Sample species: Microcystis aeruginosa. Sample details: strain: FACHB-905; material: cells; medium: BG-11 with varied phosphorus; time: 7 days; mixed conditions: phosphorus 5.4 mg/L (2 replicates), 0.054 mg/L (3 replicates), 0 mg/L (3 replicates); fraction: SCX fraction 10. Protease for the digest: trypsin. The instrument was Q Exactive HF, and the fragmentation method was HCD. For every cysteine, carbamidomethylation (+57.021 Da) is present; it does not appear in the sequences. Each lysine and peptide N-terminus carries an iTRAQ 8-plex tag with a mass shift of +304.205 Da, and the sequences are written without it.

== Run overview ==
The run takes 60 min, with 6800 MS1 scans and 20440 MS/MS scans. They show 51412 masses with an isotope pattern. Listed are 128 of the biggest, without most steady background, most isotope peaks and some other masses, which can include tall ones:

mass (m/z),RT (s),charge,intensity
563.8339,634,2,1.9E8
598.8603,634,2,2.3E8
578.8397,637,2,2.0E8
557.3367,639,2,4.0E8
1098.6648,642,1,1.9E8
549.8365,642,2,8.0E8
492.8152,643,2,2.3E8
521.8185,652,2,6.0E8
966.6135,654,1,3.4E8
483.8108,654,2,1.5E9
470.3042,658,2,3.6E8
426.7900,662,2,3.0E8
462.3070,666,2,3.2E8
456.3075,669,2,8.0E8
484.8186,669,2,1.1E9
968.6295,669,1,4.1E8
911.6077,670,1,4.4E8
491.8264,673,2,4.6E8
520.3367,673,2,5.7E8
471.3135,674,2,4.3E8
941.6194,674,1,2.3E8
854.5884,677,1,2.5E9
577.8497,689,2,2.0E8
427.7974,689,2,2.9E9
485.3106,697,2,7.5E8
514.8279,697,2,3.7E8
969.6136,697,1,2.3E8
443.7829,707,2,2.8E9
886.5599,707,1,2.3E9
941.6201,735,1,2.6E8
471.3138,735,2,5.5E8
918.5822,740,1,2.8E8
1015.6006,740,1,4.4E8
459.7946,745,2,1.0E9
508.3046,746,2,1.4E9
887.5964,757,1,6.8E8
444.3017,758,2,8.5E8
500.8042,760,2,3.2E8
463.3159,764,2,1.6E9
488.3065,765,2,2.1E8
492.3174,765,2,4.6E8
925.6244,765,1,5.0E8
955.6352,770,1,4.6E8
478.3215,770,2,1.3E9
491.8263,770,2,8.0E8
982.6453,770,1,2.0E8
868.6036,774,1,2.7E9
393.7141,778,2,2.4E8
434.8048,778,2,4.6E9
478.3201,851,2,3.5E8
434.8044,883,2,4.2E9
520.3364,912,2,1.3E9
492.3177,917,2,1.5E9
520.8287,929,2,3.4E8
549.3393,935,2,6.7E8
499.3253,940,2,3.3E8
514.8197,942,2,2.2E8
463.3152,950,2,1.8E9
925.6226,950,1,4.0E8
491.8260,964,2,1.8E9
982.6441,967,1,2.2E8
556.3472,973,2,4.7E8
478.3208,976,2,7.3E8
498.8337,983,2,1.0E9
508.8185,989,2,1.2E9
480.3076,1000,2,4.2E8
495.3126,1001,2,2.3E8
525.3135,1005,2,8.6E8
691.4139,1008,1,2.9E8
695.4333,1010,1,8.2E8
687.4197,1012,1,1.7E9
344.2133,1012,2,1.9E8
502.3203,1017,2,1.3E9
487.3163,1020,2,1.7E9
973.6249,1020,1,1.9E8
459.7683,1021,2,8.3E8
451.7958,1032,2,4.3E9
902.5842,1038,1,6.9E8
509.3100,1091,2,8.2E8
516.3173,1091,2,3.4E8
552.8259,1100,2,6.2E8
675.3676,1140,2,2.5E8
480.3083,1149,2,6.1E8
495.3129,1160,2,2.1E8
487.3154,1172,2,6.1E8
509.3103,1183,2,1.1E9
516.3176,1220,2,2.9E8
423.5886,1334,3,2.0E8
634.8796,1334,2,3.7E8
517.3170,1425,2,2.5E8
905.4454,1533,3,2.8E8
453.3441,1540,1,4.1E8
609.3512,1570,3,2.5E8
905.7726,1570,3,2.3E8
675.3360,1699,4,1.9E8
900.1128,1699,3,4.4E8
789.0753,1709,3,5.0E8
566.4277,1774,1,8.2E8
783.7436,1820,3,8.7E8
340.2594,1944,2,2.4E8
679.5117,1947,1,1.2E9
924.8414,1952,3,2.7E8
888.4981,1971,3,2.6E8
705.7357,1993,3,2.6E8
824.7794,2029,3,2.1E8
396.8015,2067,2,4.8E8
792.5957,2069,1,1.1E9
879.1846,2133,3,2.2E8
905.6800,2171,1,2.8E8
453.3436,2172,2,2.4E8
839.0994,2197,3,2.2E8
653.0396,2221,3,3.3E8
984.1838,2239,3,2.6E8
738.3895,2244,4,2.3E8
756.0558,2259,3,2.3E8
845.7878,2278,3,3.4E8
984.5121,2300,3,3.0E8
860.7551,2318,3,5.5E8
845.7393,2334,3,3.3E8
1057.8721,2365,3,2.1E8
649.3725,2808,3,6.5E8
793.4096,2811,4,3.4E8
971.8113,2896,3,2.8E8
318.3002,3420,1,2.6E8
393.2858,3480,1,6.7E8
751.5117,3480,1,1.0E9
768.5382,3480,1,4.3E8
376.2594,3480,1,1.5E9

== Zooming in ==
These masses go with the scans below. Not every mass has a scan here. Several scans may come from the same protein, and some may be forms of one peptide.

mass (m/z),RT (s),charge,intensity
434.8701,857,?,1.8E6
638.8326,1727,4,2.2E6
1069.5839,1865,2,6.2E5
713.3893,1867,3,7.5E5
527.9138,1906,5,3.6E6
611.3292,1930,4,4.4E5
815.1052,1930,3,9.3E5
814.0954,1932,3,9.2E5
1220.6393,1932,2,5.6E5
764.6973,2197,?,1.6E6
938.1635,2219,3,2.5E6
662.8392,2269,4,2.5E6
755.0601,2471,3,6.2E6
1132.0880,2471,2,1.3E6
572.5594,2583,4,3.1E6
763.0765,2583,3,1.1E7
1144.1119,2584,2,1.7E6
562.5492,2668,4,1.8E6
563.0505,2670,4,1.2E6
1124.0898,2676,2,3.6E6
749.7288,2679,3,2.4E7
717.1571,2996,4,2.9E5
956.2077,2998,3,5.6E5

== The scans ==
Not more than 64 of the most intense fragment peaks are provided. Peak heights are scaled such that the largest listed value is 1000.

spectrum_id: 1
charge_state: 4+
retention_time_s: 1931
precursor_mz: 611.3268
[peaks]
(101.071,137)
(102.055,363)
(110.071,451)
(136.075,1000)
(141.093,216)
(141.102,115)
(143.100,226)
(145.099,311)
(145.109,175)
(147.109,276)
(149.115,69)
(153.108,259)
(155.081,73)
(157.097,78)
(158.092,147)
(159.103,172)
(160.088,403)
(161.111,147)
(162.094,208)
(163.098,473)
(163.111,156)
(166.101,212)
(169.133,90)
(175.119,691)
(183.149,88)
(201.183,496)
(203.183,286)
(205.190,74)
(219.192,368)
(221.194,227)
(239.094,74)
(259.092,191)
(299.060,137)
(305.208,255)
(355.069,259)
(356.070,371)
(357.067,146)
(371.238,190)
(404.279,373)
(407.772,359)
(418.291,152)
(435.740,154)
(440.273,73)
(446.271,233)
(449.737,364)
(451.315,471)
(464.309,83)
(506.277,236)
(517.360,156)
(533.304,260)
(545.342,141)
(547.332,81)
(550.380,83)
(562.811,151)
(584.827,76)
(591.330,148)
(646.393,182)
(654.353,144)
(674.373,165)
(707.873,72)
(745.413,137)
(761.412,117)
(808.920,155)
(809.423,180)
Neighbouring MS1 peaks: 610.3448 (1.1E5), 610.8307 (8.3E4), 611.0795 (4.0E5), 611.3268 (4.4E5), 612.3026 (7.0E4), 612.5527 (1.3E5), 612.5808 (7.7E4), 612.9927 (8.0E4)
Proposed peptide: QEQAHLLGYSTYAEVSLAR isolated at M+2
How sure: very strong, 99%
Competing matches: -
Explained peaks: 101.071 immonium Q, 102.055 immonium E, 110.071 immonium H, 136.075 immonium Y, 158.092 y(1)-NH3, 175.119 y(1), 446.271 y(4), 449.737 b(5) 2+, 506.277 b(6) 2+, 545.342 y(5), 562.811 b(7) 2+, 591.330 b(8) 2+, 674.373 y(6), 707.873 b(10)-NH3 2+, 745.413 y(7), 761.412 b(4)

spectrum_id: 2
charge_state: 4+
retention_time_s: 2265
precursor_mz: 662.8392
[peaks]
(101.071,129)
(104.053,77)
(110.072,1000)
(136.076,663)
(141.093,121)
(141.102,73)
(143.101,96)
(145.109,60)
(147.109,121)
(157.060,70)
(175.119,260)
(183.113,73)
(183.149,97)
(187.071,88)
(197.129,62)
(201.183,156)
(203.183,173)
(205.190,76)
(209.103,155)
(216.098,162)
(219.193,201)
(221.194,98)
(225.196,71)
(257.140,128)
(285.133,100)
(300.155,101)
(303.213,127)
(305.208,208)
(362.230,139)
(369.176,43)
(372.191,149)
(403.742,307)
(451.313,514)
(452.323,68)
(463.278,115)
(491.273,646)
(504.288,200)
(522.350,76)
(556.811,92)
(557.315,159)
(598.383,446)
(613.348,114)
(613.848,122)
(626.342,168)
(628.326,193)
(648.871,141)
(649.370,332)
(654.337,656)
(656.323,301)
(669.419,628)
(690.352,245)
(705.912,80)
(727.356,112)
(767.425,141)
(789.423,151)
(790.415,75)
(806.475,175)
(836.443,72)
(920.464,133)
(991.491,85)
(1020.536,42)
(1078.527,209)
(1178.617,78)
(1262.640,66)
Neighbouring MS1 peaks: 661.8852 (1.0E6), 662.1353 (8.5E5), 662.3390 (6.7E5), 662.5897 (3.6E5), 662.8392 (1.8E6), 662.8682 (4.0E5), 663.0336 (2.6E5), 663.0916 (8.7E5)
Proposed peptide: no reliable match

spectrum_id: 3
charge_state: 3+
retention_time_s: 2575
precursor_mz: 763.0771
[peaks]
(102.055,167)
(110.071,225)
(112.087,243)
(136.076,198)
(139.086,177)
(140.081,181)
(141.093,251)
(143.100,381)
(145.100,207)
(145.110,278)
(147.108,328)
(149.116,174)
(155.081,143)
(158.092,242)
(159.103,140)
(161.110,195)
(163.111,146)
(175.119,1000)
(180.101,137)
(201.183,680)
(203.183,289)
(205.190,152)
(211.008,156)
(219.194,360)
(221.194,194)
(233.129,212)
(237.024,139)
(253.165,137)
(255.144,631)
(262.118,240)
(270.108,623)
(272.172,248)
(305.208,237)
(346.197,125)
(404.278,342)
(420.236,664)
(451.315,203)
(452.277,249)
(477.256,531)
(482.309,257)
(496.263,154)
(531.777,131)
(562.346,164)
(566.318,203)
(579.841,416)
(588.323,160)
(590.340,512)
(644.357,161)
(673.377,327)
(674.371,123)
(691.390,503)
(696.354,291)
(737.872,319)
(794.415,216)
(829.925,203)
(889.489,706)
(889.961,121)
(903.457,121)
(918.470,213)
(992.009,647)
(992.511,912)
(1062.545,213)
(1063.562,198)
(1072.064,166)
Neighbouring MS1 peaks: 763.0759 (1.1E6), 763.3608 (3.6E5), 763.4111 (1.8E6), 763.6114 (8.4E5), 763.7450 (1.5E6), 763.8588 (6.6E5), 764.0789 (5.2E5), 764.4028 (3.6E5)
Proposed peptide: FNFSAEELRPYFPLPR
How sure: very strong, 99%
Competing matches: -
Explained peaks: 102.055 immonium E, 112.087 immonium R-NH3, 136.076 immonium Y, 158.092 y(1)-NH3, 175.119 y(1), 255.144 y(2)-NH3, 272.172 y(2), 452.277 b(1), 482.309 y(4), 566.318 b(2), 579.841 y(9) 2+, 644.357 y(10) 2+, 696.354 b(3)-NH3, 829.925 b(11) 2+, 889.489 y(7), 903.457 b(12) 2+, 918.470 y(15) 2+

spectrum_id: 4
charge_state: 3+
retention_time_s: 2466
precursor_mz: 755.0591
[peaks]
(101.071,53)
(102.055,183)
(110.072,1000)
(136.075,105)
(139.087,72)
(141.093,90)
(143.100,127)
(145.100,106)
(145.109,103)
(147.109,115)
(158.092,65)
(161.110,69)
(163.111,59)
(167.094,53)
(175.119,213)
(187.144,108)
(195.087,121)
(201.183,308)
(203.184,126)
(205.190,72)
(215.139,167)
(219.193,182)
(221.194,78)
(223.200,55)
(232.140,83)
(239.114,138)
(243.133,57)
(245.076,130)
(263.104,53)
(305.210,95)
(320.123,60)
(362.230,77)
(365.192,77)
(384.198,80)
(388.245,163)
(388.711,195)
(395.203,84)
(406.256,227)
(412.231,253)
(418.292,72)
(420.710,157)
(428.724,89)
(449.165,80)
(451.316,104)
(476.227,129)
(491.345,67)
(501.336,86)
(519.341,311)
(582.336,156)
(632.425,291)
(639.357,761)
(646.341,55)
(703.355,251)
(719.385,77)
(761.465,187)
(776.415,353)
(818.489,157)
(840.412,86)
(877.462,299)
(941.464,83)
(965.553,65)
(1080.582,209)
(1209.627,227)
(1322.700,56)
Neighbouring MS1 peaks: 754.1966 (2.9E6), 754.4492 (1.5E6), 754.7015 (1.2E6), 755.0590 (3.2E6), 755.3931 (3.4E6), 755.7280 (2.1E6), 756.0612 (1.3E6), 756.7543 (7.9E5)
Proposed peptide: TLIEGFDEITHGGLPM(ox)GR
How sure: very strong, 99%
Competing matches: -
Explained peaks: 102.055 immonium E, 110.072 immonium H, 158.092 y(1)-NH3, 167.094 int. HG-CO, 175.119 y(1), 187.144 int. IT-CO, 195.087 int. HG, 215.139 int. IT, 232.140 y(2), 239.114 int. TH, 243.133 int. IE, 245.076 int. DE, 263.104 int. FD, 305.210 cleaved tag, 320.123 int. GFD, 365.192 int. HGGL, 388.711 y(8)-CH4SO 2+, 406.256 b(1), 412.231 y(4)-CH4SO, 420.710 y(8) 2+, 449.165 int. EGFD, 476.227 y(4), 491.345 a(2), 501.336 b(2)-H2O, 519.341 b(2), 582.336 y(6)-CH4SO, 632.425 b(3), 639.357 y(7)-CH4SO, 646.341 y(6), 703.355 y(7), 761.465 b(4), 776.415 y(8)-CH4SO, 818.489 b(5), 840.412 y(8), 877.462 y(9)-CH4SO, 941.464 y(9), 965.553 b(6), 1080.582 b(7), 1209.627 b(8), 1322.700 b(9)

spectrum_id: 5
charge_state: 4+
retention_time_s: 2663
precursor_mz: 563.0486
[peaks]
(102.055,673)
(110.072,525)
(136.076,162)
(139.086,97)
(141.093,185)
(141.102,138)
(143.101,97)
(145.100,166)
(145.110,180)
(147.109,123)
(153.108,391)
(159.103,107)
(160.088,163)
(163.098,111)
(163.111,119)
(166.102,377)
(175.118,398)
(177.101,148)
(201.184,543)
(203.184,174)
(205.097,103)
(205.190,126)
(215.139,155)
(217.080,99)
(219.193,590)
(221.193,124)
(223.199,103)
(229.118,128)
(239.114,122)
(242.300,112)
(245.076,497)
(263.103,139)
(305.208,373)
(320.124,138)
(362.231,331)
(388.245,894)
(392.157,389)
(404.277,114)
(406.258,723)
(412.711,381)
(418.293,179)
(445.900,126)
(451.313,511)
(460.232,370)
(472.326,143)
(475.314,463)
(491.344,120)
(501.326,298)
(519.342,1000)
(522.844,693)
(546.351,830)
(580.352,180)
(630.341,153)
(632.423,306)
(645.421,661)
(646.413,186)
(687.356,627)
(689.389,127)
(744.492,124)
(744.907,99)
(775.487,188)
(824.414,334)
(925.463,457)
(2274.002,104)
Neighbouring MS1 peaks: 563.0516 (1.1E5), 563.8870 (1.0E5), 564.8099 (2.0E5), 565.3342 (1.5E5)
Proposed peptide: TLIEGFDEITHGGLPMGR isolated at M+2
How sure: very strong, 99%
Competing matches: -
Explained peaks: 102.055 immonium E, 110.072 immonium H, 175.118 y(1), 305.208 cleaved tag, 320.124 int. GFD, 406.258 b(1), 412.711 y(8) 2+, 460.232 y(4), 491.344 a(2), 501.326 b(2)-H2O, 519.342 b(2), 630.341 y(6), 632.423 b(3), 687.356 y(7), 824.414 y(8), 925.463 y(9)

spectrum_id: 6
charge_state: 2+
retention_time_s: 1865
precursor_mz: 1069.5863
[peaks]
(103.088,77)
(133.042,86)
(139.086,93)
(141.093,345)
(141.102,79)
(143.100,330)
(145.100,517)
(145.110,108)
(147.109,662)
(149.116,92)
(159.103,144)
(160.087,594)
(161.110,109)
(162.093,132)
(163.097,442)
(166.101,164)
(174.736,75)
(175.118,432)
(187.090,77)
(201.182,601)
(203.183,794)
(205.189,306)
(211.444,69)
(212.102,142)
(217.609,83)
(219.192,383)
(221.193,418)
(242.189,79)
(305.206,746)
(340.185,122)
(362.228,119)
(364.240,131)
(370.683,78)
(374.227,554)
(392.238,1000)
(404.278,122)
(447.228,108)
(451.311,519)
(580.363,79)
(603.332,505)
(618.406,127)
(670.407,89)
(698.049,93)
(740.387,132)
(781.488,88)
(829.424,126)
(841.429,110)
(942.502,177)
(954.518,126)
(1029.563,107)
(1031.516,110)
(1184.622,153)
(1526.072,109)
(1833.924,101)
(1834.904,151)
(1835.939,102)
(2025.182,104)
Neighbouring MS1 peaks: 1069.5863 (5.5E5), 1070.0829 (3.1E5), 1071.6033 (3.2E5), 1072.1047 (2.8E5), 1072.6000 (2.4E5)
Proposed peptide: SPNPELLELTCEK
How sure: very strong, 99%
Competing matches: -
Explained peaks: 133.042 immonium C(cam), 305.206 cleaved tag, 340.185 int. PEL, 364.240 a(1), 392.238 b(1), 451.311 y(1), 580.363 y(2), 603.332 b(3), 740.387 y(3), 829.424 b(5), 841.429 y(4), 942.502 b(6), 954.518 y(5), 1184.622 b(8)

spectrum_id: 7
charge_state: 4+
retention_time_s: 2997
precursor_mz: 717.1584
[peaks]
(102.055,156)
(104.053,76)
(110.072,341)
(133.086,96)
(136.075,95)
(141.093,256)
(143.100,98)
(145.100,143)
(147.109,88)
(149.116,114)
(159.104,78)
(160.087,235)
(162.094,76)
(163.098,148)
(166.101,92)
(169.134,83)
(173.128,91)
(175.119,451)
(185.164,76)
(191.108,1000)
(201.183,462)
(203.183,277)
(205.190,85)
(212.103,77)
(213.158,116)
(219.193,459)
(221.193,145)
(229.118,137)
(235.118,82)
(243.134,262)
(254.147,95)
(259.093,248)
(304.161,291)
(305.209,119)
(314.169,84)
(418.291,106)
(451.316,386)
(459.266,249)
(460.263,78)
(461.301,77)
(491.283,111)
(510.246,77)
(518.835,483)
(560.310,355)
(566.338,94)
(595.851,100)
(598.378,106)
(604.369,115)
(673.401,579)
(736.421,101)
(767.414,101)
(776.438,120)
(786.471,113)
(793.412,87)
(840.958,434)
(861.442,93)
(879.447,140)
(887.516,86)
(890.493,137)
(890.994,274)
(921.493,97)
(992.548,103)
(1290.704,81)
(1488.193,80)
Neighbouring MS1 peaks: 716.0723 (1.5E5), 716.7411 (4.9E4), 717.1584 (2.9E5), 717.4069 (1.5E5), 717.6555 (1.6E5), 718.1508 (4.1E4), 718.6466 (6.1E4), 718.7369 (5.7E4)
Proposed peptide: WLKPMSAEEVAQTLITGLNR
How sure: very strong, 99%
Competing matches: -
Explained peaks: 102.055 immonium E, 104.053 immonium M, 175.119 y(1), 305.209 cleaved tag, 459.266 y(4), 491.283 b(1), 518.835 b(3) 2+, 560.310 y(5), 604.369 b(2), 673.401 y(6), 776.438 b(8) 2+, 786.471 y(7), 840.958 b(9) 2+, 887.516 y(8), 890.493 b(10) 2+, 890.994 b(10) 2+ iso1

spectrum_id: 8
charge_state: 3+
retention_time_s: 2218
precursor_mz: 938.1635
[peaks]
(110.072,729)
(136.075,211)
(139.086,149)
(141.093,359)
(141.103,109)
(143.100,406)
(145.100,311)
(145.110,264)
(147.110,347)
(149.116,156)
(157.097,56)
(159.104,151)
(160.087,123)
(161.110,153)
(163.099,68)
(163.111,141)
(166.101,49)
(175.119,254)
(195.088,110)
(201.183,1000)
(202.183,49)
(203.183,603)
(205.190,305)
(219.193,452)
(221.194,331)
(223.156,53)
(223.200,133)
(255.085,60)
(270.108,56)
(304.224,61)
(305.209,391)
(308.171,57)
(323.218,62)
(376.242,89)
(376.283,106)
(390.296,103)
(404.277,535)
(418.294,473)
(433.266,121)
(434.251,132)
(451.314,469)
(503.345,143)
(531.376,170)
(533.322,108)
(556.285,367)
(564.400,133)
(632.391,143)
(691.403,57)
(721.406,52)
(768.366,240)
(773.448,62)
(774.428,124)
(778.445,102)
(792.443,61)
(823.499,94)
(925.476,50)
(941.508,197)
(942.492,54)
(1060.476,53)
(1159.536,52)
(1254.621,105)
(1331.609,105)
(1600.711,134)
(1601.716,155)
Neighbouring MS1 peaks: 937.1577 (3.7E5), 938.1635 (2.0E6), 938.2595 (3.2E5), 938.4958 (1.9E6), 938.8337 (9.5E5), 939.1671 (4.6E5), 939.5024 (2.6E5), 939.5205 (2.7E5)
Proposed peptide: LLCSYPESAGLEDHLQMIK
How sure: very strong, 99%
Competing matches: -
Explained peaks: 110.072 immonium H, 136.075 immonium Y, 305.209 cleaved tag, 390.296 a(1), 418.294 b(1), 451.314 y(1), 531.376 b(2), 564.400 y(2), 691.403 b(3), 778.445 b(4), 823.499 y(4), 941.508 b(5), 1254.621 b(8)

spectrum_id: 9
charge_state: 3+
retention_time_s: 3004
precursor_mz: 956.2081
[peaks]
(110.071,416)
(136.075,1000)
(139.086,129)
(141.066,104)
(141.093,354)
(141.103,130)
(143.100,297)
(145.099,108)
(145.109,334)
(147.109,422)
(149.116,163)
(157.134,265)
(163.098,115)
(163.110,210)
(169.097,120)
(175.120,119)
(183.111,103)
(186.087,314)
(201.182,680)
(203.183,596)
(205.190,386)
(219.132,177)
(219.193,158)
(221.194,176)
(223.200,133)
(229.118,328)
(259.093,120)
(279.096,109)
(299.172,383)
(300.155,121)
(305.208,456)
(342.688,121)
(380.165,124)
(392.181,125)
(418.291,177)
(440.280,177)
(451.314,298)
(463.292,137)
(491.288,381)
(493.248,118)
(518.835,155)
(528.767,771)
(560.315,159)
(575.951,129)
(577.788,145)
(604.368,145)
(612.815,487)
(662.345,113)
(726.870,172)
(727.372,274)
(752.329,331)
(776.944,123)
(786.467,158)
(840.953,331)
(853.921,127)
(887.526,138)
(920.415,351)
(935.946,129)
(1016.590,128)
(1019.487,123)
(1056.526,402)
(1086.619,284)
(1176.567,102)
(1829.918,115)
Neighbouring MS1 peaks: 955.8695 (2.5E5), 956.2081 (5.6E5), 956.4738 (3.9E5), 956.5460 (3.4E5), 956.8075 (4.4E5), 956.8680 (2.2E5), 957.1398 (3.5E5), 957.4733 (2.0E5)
Proposed peptide: WLKPMSAEEVAQTLITGLNR isolated at M+1
How sure: strong, 90%
Competing matches: -
Explained peaks: 175.120 y(1), 305.208 cleaved tag, 463.292 a(1), 491.288 b(1), 518.835 b(3) 2+, 560.315 y(5), 604.368 b(2), 786.467 y(7), 840.953 b(9) 2+, 887.526 y(8), 1086.619 y(10), 1829.918 y(17)

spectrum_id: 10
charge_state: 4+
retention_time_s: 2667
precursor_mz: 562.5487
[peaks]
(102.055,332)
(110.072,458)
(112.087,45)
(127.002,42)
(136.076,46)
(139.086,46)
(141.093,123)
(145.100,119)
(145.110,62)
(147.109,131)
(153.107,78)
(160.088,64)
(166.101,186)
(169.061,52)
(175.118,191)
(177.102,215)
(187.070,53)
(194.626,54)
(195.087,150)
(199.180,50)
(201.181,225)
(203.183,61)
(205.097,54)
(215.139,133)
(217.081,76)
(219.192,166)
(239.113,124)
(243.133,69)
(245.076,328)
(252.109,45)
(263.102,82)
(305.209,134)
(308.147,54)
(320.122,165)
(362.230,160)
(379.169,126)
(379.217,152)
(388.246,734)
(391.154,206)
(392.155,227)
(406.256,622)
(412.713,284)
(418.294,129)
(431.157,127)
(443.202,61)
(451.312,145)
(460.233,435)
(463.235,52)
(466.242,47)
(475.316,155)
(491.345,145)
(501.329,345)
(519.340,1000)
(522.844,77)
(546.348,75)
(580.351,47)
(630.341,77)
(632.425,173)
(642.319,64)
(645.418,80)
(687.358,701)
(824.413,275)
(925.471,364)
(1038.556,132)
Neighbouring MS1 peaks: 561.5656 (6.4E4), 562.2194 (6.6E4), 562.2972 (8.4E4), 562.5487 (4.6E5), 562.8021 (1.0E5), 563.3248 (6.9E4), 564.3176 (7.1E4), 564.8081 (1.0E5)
Compared with scan 4, this peptide measures about 15.99 Da lighter. Shared peaks include scan 4's b(1), b(2), b(3) and y(1). Moved by the same mass, divided by the ion's charge: scan 4's y(4) to 460.233, y(6) to 630.341, y(7) to 687.358, y(8) to 824.413, y(8) 2+ to 412.713.
Proposed peptide: TLIEGFDEITHGGLPMGR
How sure: very strong, 99%
Competing matches: -
Explained peaks: 102.055 immonium E, 110.072 immonium H, 112.087 immonium R-NH3, 169.061 int. EG-H2O, 175.118 y(1), 177.102 int. GF-CO, 187.070 int. EG, 195.087 int. HG, 205.097 int. GF, 215.139 int. IT, 217.081 int. DE-CO, 239.113 int. TH, 243.133 int. IE, 245.076 int. DE, 252.109 int. HGG, 263.102 int. FD, 305.209 cleaved tag, 320.122 int. GFD, 406.256 b(1), 412.713 y(8) 2+, 443.202 y(4)-NH3, 460.233 y(4), 463.235 y(9) 2+, 491.345 a(2), 501.329 b(2)-H2O, 519.340 b(2), 630.341 y(6), 632.425 b(3), 687.358 y(7), 824.413 y(8), 925.471 y(9), 1038.556 y(10)

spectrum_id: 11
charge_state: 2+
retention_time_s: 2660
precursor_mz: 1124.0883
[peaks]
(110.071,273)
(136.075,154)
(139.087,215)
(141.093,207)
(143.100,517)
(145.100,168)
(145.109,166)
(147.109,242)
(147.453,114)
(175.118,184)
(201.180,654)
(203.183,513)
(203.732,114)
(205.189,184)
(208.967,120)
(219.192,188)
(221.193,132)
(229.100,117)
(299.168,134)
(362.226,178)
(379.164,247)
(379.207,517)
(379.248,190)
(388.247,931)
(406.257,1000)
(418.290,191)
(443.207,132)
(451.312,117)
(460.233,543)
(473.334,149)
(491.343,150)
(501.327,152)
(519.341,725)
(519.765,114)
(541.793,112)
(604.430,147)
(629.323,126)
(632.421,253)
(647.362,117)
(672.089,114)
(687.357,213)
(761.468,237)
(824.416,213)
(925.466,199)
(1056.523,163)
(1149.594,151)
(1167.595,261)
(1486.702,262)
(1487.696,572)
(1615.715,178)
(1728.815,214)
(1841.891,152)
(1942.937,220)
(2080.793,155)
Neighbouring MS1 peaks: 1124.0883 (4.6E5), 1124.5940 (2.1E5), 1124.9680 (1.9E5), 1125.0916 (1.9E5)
The same neutral mass as scan 10, at another charge and at about the same time. Shared peaks include that scan's b(1), b(2), b(3), y(1), y(4), y(7), y(8) and y(9).
Proposed peptide: TLIEGFDEITHGGLPMGR
How sure: very strong, 99%
Competing matches: -
Explained peaks: 110.071 immonium H, 175.118 y(1), 406.257 b(1), 443.207 y(4)-NH3, 460.233 y(4), 491.343 a(2), 501.327 b(2)-H2O, 519.341 b(2), 604.430 a(3), 632.421 b(3), 687.357 y(7), 761.468 b(4), 824.416 y(8), 925.466 y(9), 1149.594 y(11)-H2O, 1167.595 y(11), 1486.702 y(14), 1728.815 y(16), 1841.891 y(17)

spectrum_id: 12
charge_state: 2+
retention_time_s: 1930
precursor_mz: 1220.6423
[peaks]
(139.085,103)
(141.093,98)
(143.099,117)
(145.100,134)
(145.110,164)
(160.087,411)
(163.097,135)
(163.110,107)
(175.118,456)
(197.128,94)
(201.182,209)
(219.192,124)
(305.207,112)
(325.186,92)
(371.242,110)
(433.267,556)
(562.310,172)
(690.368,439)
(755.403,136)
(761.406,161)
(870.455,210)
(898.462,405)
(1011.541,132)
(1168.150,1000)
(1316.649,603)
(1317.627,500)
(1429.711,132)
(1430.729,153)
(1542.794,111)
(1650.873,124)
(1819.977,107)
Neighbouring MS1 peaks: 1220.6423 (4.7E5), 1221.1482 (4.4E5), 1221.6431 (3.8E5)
Proposed peptide: QEQAHLLGYSTYAEVSLAR
How sure: strong, 90%
Competing matches: -
Explained peaks: 175.118 y(1), 433.267 b(1), 562.310 b(2), 690.368 b(3), 761.406 b(4), 898.462 b(5), 1011.541 b(6), 1316.649 y(12), 1429.711 y(13), 1542.794 y(14)

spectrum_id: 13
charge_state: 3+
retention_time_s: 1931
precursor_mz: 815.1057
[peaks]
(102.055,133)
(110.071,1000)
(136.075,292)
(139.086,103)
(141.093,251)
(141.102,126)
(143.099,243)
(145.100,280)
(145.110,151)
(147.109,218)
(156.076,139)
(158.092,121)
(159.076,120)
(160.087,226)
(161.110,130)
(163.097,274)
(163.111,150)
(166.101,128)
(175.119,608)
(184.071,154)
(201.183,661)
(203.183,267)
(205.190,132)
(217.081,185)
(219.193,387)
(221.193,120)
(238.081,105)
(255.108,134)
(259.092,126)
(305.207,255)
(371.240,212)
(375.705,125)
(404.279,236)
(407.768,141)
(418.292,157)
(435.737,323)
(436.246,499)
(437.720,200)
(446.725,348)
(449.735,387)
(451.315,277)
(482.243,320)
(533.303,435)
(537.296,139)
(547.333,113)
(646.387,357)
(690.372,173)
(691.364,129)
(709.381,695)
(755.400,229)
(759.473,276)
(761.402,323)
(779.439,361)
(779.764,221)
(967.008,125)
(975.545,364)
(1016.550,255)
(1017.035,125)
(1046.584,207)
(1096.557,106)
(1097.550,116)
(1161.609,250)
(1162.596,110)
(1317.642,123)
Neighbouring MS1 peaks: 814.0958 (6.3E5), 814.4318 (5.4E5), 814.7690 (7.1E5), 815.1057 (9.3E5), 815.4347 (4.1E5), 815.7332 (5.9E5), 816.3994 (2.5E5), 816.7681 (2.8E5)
Proposed peptide: QEQAHLLGYSTYAEVSLAR isolated at M+3
How sure: very weak, 35%
Competing matches: -
Explained peaks: 102.055 immonium E, 110.071 immonium H, 136.075 immonium Y, 158.092 y(1)-NH3, 175.119 y(1), 449.735 b(5) 2+, 690.372 b(3), 761.402 b(4), 1096.557 y(10)

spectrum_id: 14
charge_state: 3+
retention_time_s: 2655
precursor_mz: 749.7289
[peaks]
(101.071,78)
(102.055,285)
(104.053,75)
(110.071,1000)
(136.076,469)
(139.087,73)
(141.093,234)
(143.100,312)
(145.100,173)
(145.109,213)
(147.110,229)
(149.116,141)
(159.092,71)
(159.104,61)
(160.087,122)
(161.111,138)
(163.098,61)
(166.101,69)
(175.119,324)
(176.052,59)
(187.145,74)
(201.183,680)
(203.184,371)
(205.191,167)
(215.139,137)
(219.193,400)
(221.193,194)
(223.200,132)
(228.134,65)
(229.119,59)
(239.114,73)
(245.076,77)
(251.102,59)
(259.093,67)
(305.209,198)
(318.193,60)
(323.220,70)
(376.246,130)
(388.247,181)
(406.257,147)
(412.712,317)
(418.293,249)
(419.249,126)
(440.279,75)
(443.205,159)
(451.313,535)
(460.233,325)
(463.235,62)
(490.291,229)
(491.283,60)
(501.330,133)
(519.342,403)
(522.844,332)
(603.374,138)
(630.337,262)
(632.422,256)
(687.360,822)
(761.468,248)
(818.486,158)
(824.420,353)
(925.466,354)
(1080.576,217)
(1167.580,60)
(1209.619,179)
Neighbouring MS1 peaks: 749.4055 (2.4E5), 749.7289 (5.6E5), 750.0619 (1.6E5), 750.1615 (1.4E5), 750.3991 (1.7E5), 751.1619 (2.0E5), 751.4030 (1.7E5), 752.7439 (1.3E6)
The same neutral mass as scan 10, at another charge and at about the same time. Shared peaks include scan 10's y(1), y(4), y(6), y(7), y(8), y(8) 2+, y(9) and y(9) 2+.
Proposed peptide: TLIEGFDEITHGGLPMGR
How sure: very strong, 99%
Competing matches: -
Explained peaks: 102.055 immonium E, 104.053 immonium M, 110.071 immonium H, 175.119 y(1), 187.145 int. IT-CO, 215.139 int. IT, 228.134 int. GGL, 239.114 int. TH, 245.076 int. DE, 305.209 cleaved tag, 406.257 b(1), 412.712 y(8) 2+, 443.205 y(4)-NH3, 460.233 y(4), 463.235 y(9) 2+, 501.330 b(2)-H2O, 519.342 b(2), 630.337 y(6), 632.422 b(3), 687.360 y(7), 761.468 b(4), 818.486 b(5), 824.420 y(8), 925.466 y(9), 1080.576 b(7), 1167.580 y(11), 1209.619 b(8)

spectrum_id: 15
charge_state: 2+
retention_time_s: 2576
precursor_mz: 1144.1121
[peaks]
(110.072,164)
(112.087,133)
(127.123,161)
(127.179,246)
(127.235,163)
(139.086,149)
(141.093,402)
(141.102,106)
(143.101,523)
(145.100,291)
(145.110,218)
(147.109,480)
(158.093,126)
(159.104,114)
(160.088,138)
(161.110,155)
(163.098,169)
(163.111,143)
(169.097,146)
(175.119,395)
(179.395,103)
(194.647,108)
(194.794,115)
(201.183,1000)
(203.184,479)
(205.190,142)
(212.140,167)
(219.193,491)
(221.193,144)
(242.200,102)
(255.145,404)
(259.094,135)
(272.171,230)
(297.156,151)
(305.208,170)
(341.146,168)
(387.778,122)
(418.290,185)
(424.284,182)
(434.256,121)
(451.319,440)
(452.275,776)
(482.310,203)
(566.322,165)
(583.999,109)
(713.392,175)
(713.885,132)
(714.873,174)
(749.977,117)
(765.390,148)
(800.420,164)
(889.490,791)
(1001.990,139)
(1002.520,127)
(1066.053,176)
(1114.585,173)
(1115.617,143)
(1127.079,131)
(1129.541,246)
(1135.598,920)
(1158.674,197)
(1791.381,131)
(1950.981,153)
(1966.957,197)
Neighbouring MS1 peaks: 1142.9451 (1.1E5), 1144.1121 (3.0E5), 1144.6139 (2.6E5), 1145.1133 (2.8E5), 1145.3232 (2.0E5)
Same neutral mass as scan 3, in a different charge state and at about the same time. The peaks in common include scan 3's b(1), b(2), y(1), y(2), y(4) and y(7).
Proposed peptide: FNFSAEELRPYFPLPR
How sure: very strong, 99%
Competing matches: -
Explained peaks: 112.087 immonium R-NH3, 158.093 y(1)-NH3, 175.119 y(1), 255.145 y(2)-NH3, 272.171 y(2), 424.284 a(1), 452.275 b(1), 482.310 y(4), 566.322 b(2), 713.392 b(3), 800.420 b(4), 889.490 y(7), 1129.541 b(7), 1135.598 prec-NH3 2+, 1158.674 y(9)

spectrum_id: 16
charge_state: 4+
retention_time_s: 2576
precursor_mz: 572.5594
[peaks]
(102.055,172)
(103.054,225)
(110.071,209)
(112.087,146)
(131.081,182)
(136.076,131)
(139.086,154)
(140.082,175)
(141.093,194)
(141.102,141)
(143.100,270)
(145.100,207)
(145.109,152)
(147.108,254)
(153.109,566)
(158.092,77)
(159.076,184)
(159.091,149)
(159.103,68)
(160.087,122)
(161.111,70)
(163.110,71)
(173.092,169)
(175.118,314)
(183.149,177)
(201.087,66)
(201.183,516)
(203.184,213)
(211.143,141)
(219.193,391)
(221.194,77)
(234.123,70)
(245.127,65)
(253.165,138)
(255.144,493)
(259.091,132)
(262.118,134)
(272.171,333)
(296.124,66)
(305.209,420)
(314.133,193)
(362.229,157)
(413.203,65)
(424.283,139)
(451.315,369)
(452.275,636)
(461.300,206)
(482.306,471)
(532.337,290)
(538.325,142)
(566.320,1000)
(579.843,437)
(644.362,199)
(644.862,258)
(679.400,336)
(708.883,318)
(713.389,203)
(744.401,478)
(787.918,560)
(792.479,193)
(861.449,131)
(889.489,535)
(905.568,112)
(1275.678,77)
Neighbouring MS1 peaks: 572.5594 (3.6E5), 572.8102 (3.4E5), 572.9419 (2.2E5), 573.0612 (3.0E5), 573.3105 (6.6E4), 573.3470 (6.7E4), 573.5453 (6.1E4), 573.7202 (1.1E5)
Same neutral mass as scan 3, at another charge and at about the same time. The peaks in common include scan 3's b(1), b(2), y(1), y(2), y(4), y(7), y(9) 2+ and y(10) 2+.
Proposed peptide: FNFSAEELRPYFPLPR
How sure: very strong, 99%
Competing matches: -
Explained peaks: 102.055 immonium E, 112.087 immonium R-NH3, 131.081 int. SA-CO, 136.076 immonium Y, 158.092 y(1)-NH3, 159.076 int. SA, 173.092 int. AE-CO, 175.118 y(1), 183.149 int. PL-CO, 201.087 int. AE, 211.143 int. PL, 234.123 int. NF-CO, 245.127 int. FP, 255.144 y(2)-NH3, 259.091 int. EE, 262.118 int. NF, 272.171 y(2), 305.209 cleaved tag, 424.283 a(1), 452.275 b(1), 482.306 y(4), 538.325 a(2), 566.320 b(2), 579.843 y(9) 2+, 644.362 y(10) 2+, 644.862 y(10) 2+ iso1, 708.883 y(11) 2+, 713.389 b(3), 744.401 y(12) 2+, 787.918 y(13) 2+, 861.449 y(14) 2+, 889.489 y(7)

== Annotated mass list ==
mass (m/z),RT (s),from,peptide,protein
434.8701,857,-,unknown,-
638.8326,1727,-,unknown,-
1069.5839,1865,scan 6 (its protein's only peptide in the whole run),SPNPELLELTCEK,MAE_19160 (rests on one peptide)
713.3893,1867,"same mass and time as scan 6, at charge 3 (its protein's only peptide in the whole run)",SPNPELLELTCEK,MAE_19160 (rests on one peptide)
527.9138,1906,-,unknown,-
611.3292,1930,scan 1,QEQAHLLGYSTYAEVSLAR isolated at M+2,oligopeptidase A (B0JT09)
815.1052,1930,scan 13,QEQAHLLGYSTYAEVSLAR isolated at M+3 (only a guess),"oligopeptidase A (B0JT09), if the peptide is right"
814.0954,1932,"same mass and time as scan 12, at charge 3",QEQAHLLGYSTYAEVSLAR,oligopeptidase A (B0JT09)
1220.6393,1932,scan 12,QEQAHLLGYSTYAEVSLAR,oligopeptidase A (B0JT09)
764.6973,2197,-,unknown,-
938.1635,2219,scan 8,LLCSYPESAGLEDHLQMIK,kaiC
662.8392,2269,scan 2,unknown,-
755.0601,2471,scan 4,TLIEGFDEITHGGLPM(ox)GR,kaiC
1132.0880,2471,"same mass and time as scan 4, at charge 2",TLIEGFDEITHGGLPM(ox)GR,kaiC
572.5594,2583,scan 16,FNFSAEELRPYFPLPR,oligopeptidase A (B0JT09)
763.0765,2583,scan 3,FNFSAEELRPYFPLPR,oligopeptidase A (B0JT09)
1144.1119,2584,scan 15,FNFSAEELRPYFPLPR,oligopeptidase A (B0JT09)
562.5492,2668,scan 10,TLIEGFDEITHGGLPMGR,kaiC
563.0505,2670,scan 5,TLIEGFDEITHGGLPMGR isolated at M+2,kaiC
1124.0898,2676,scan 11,TLIEGFDEITHGGLPMGR,kaiC
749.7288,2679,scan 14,TLIEGFDEITHGGLPMGR,kaiC
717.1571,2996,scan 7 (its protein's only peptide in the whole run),WLKPMSAEEVAQTLITGLNR,Probable oxidoreductase (B0JSY8) (rests on one peptide)
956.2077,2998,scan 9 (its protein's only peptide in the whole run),WLKPMSAEEVAQTLITGLNR isolated at M+1,Probable oxidoreductase (B0JSY8) (rests on one peptide)

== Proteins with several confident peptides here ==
- Scans 1, 3, 12, 15 and 16: 2 peptides of oligopeptidase A (MAE_12310, B0JT09). These scans cover residues 271-289 and 346-361 of its 683 residues. Scan 13 may belong here too.
- Scans 4, 5, 8, 10, 11 and 14: 2 peptides of Circadian clock oscillator protein KaiC (kaiC, B0JLH3). These scans cover residues 24-41 and 347-365 of its 520 residues.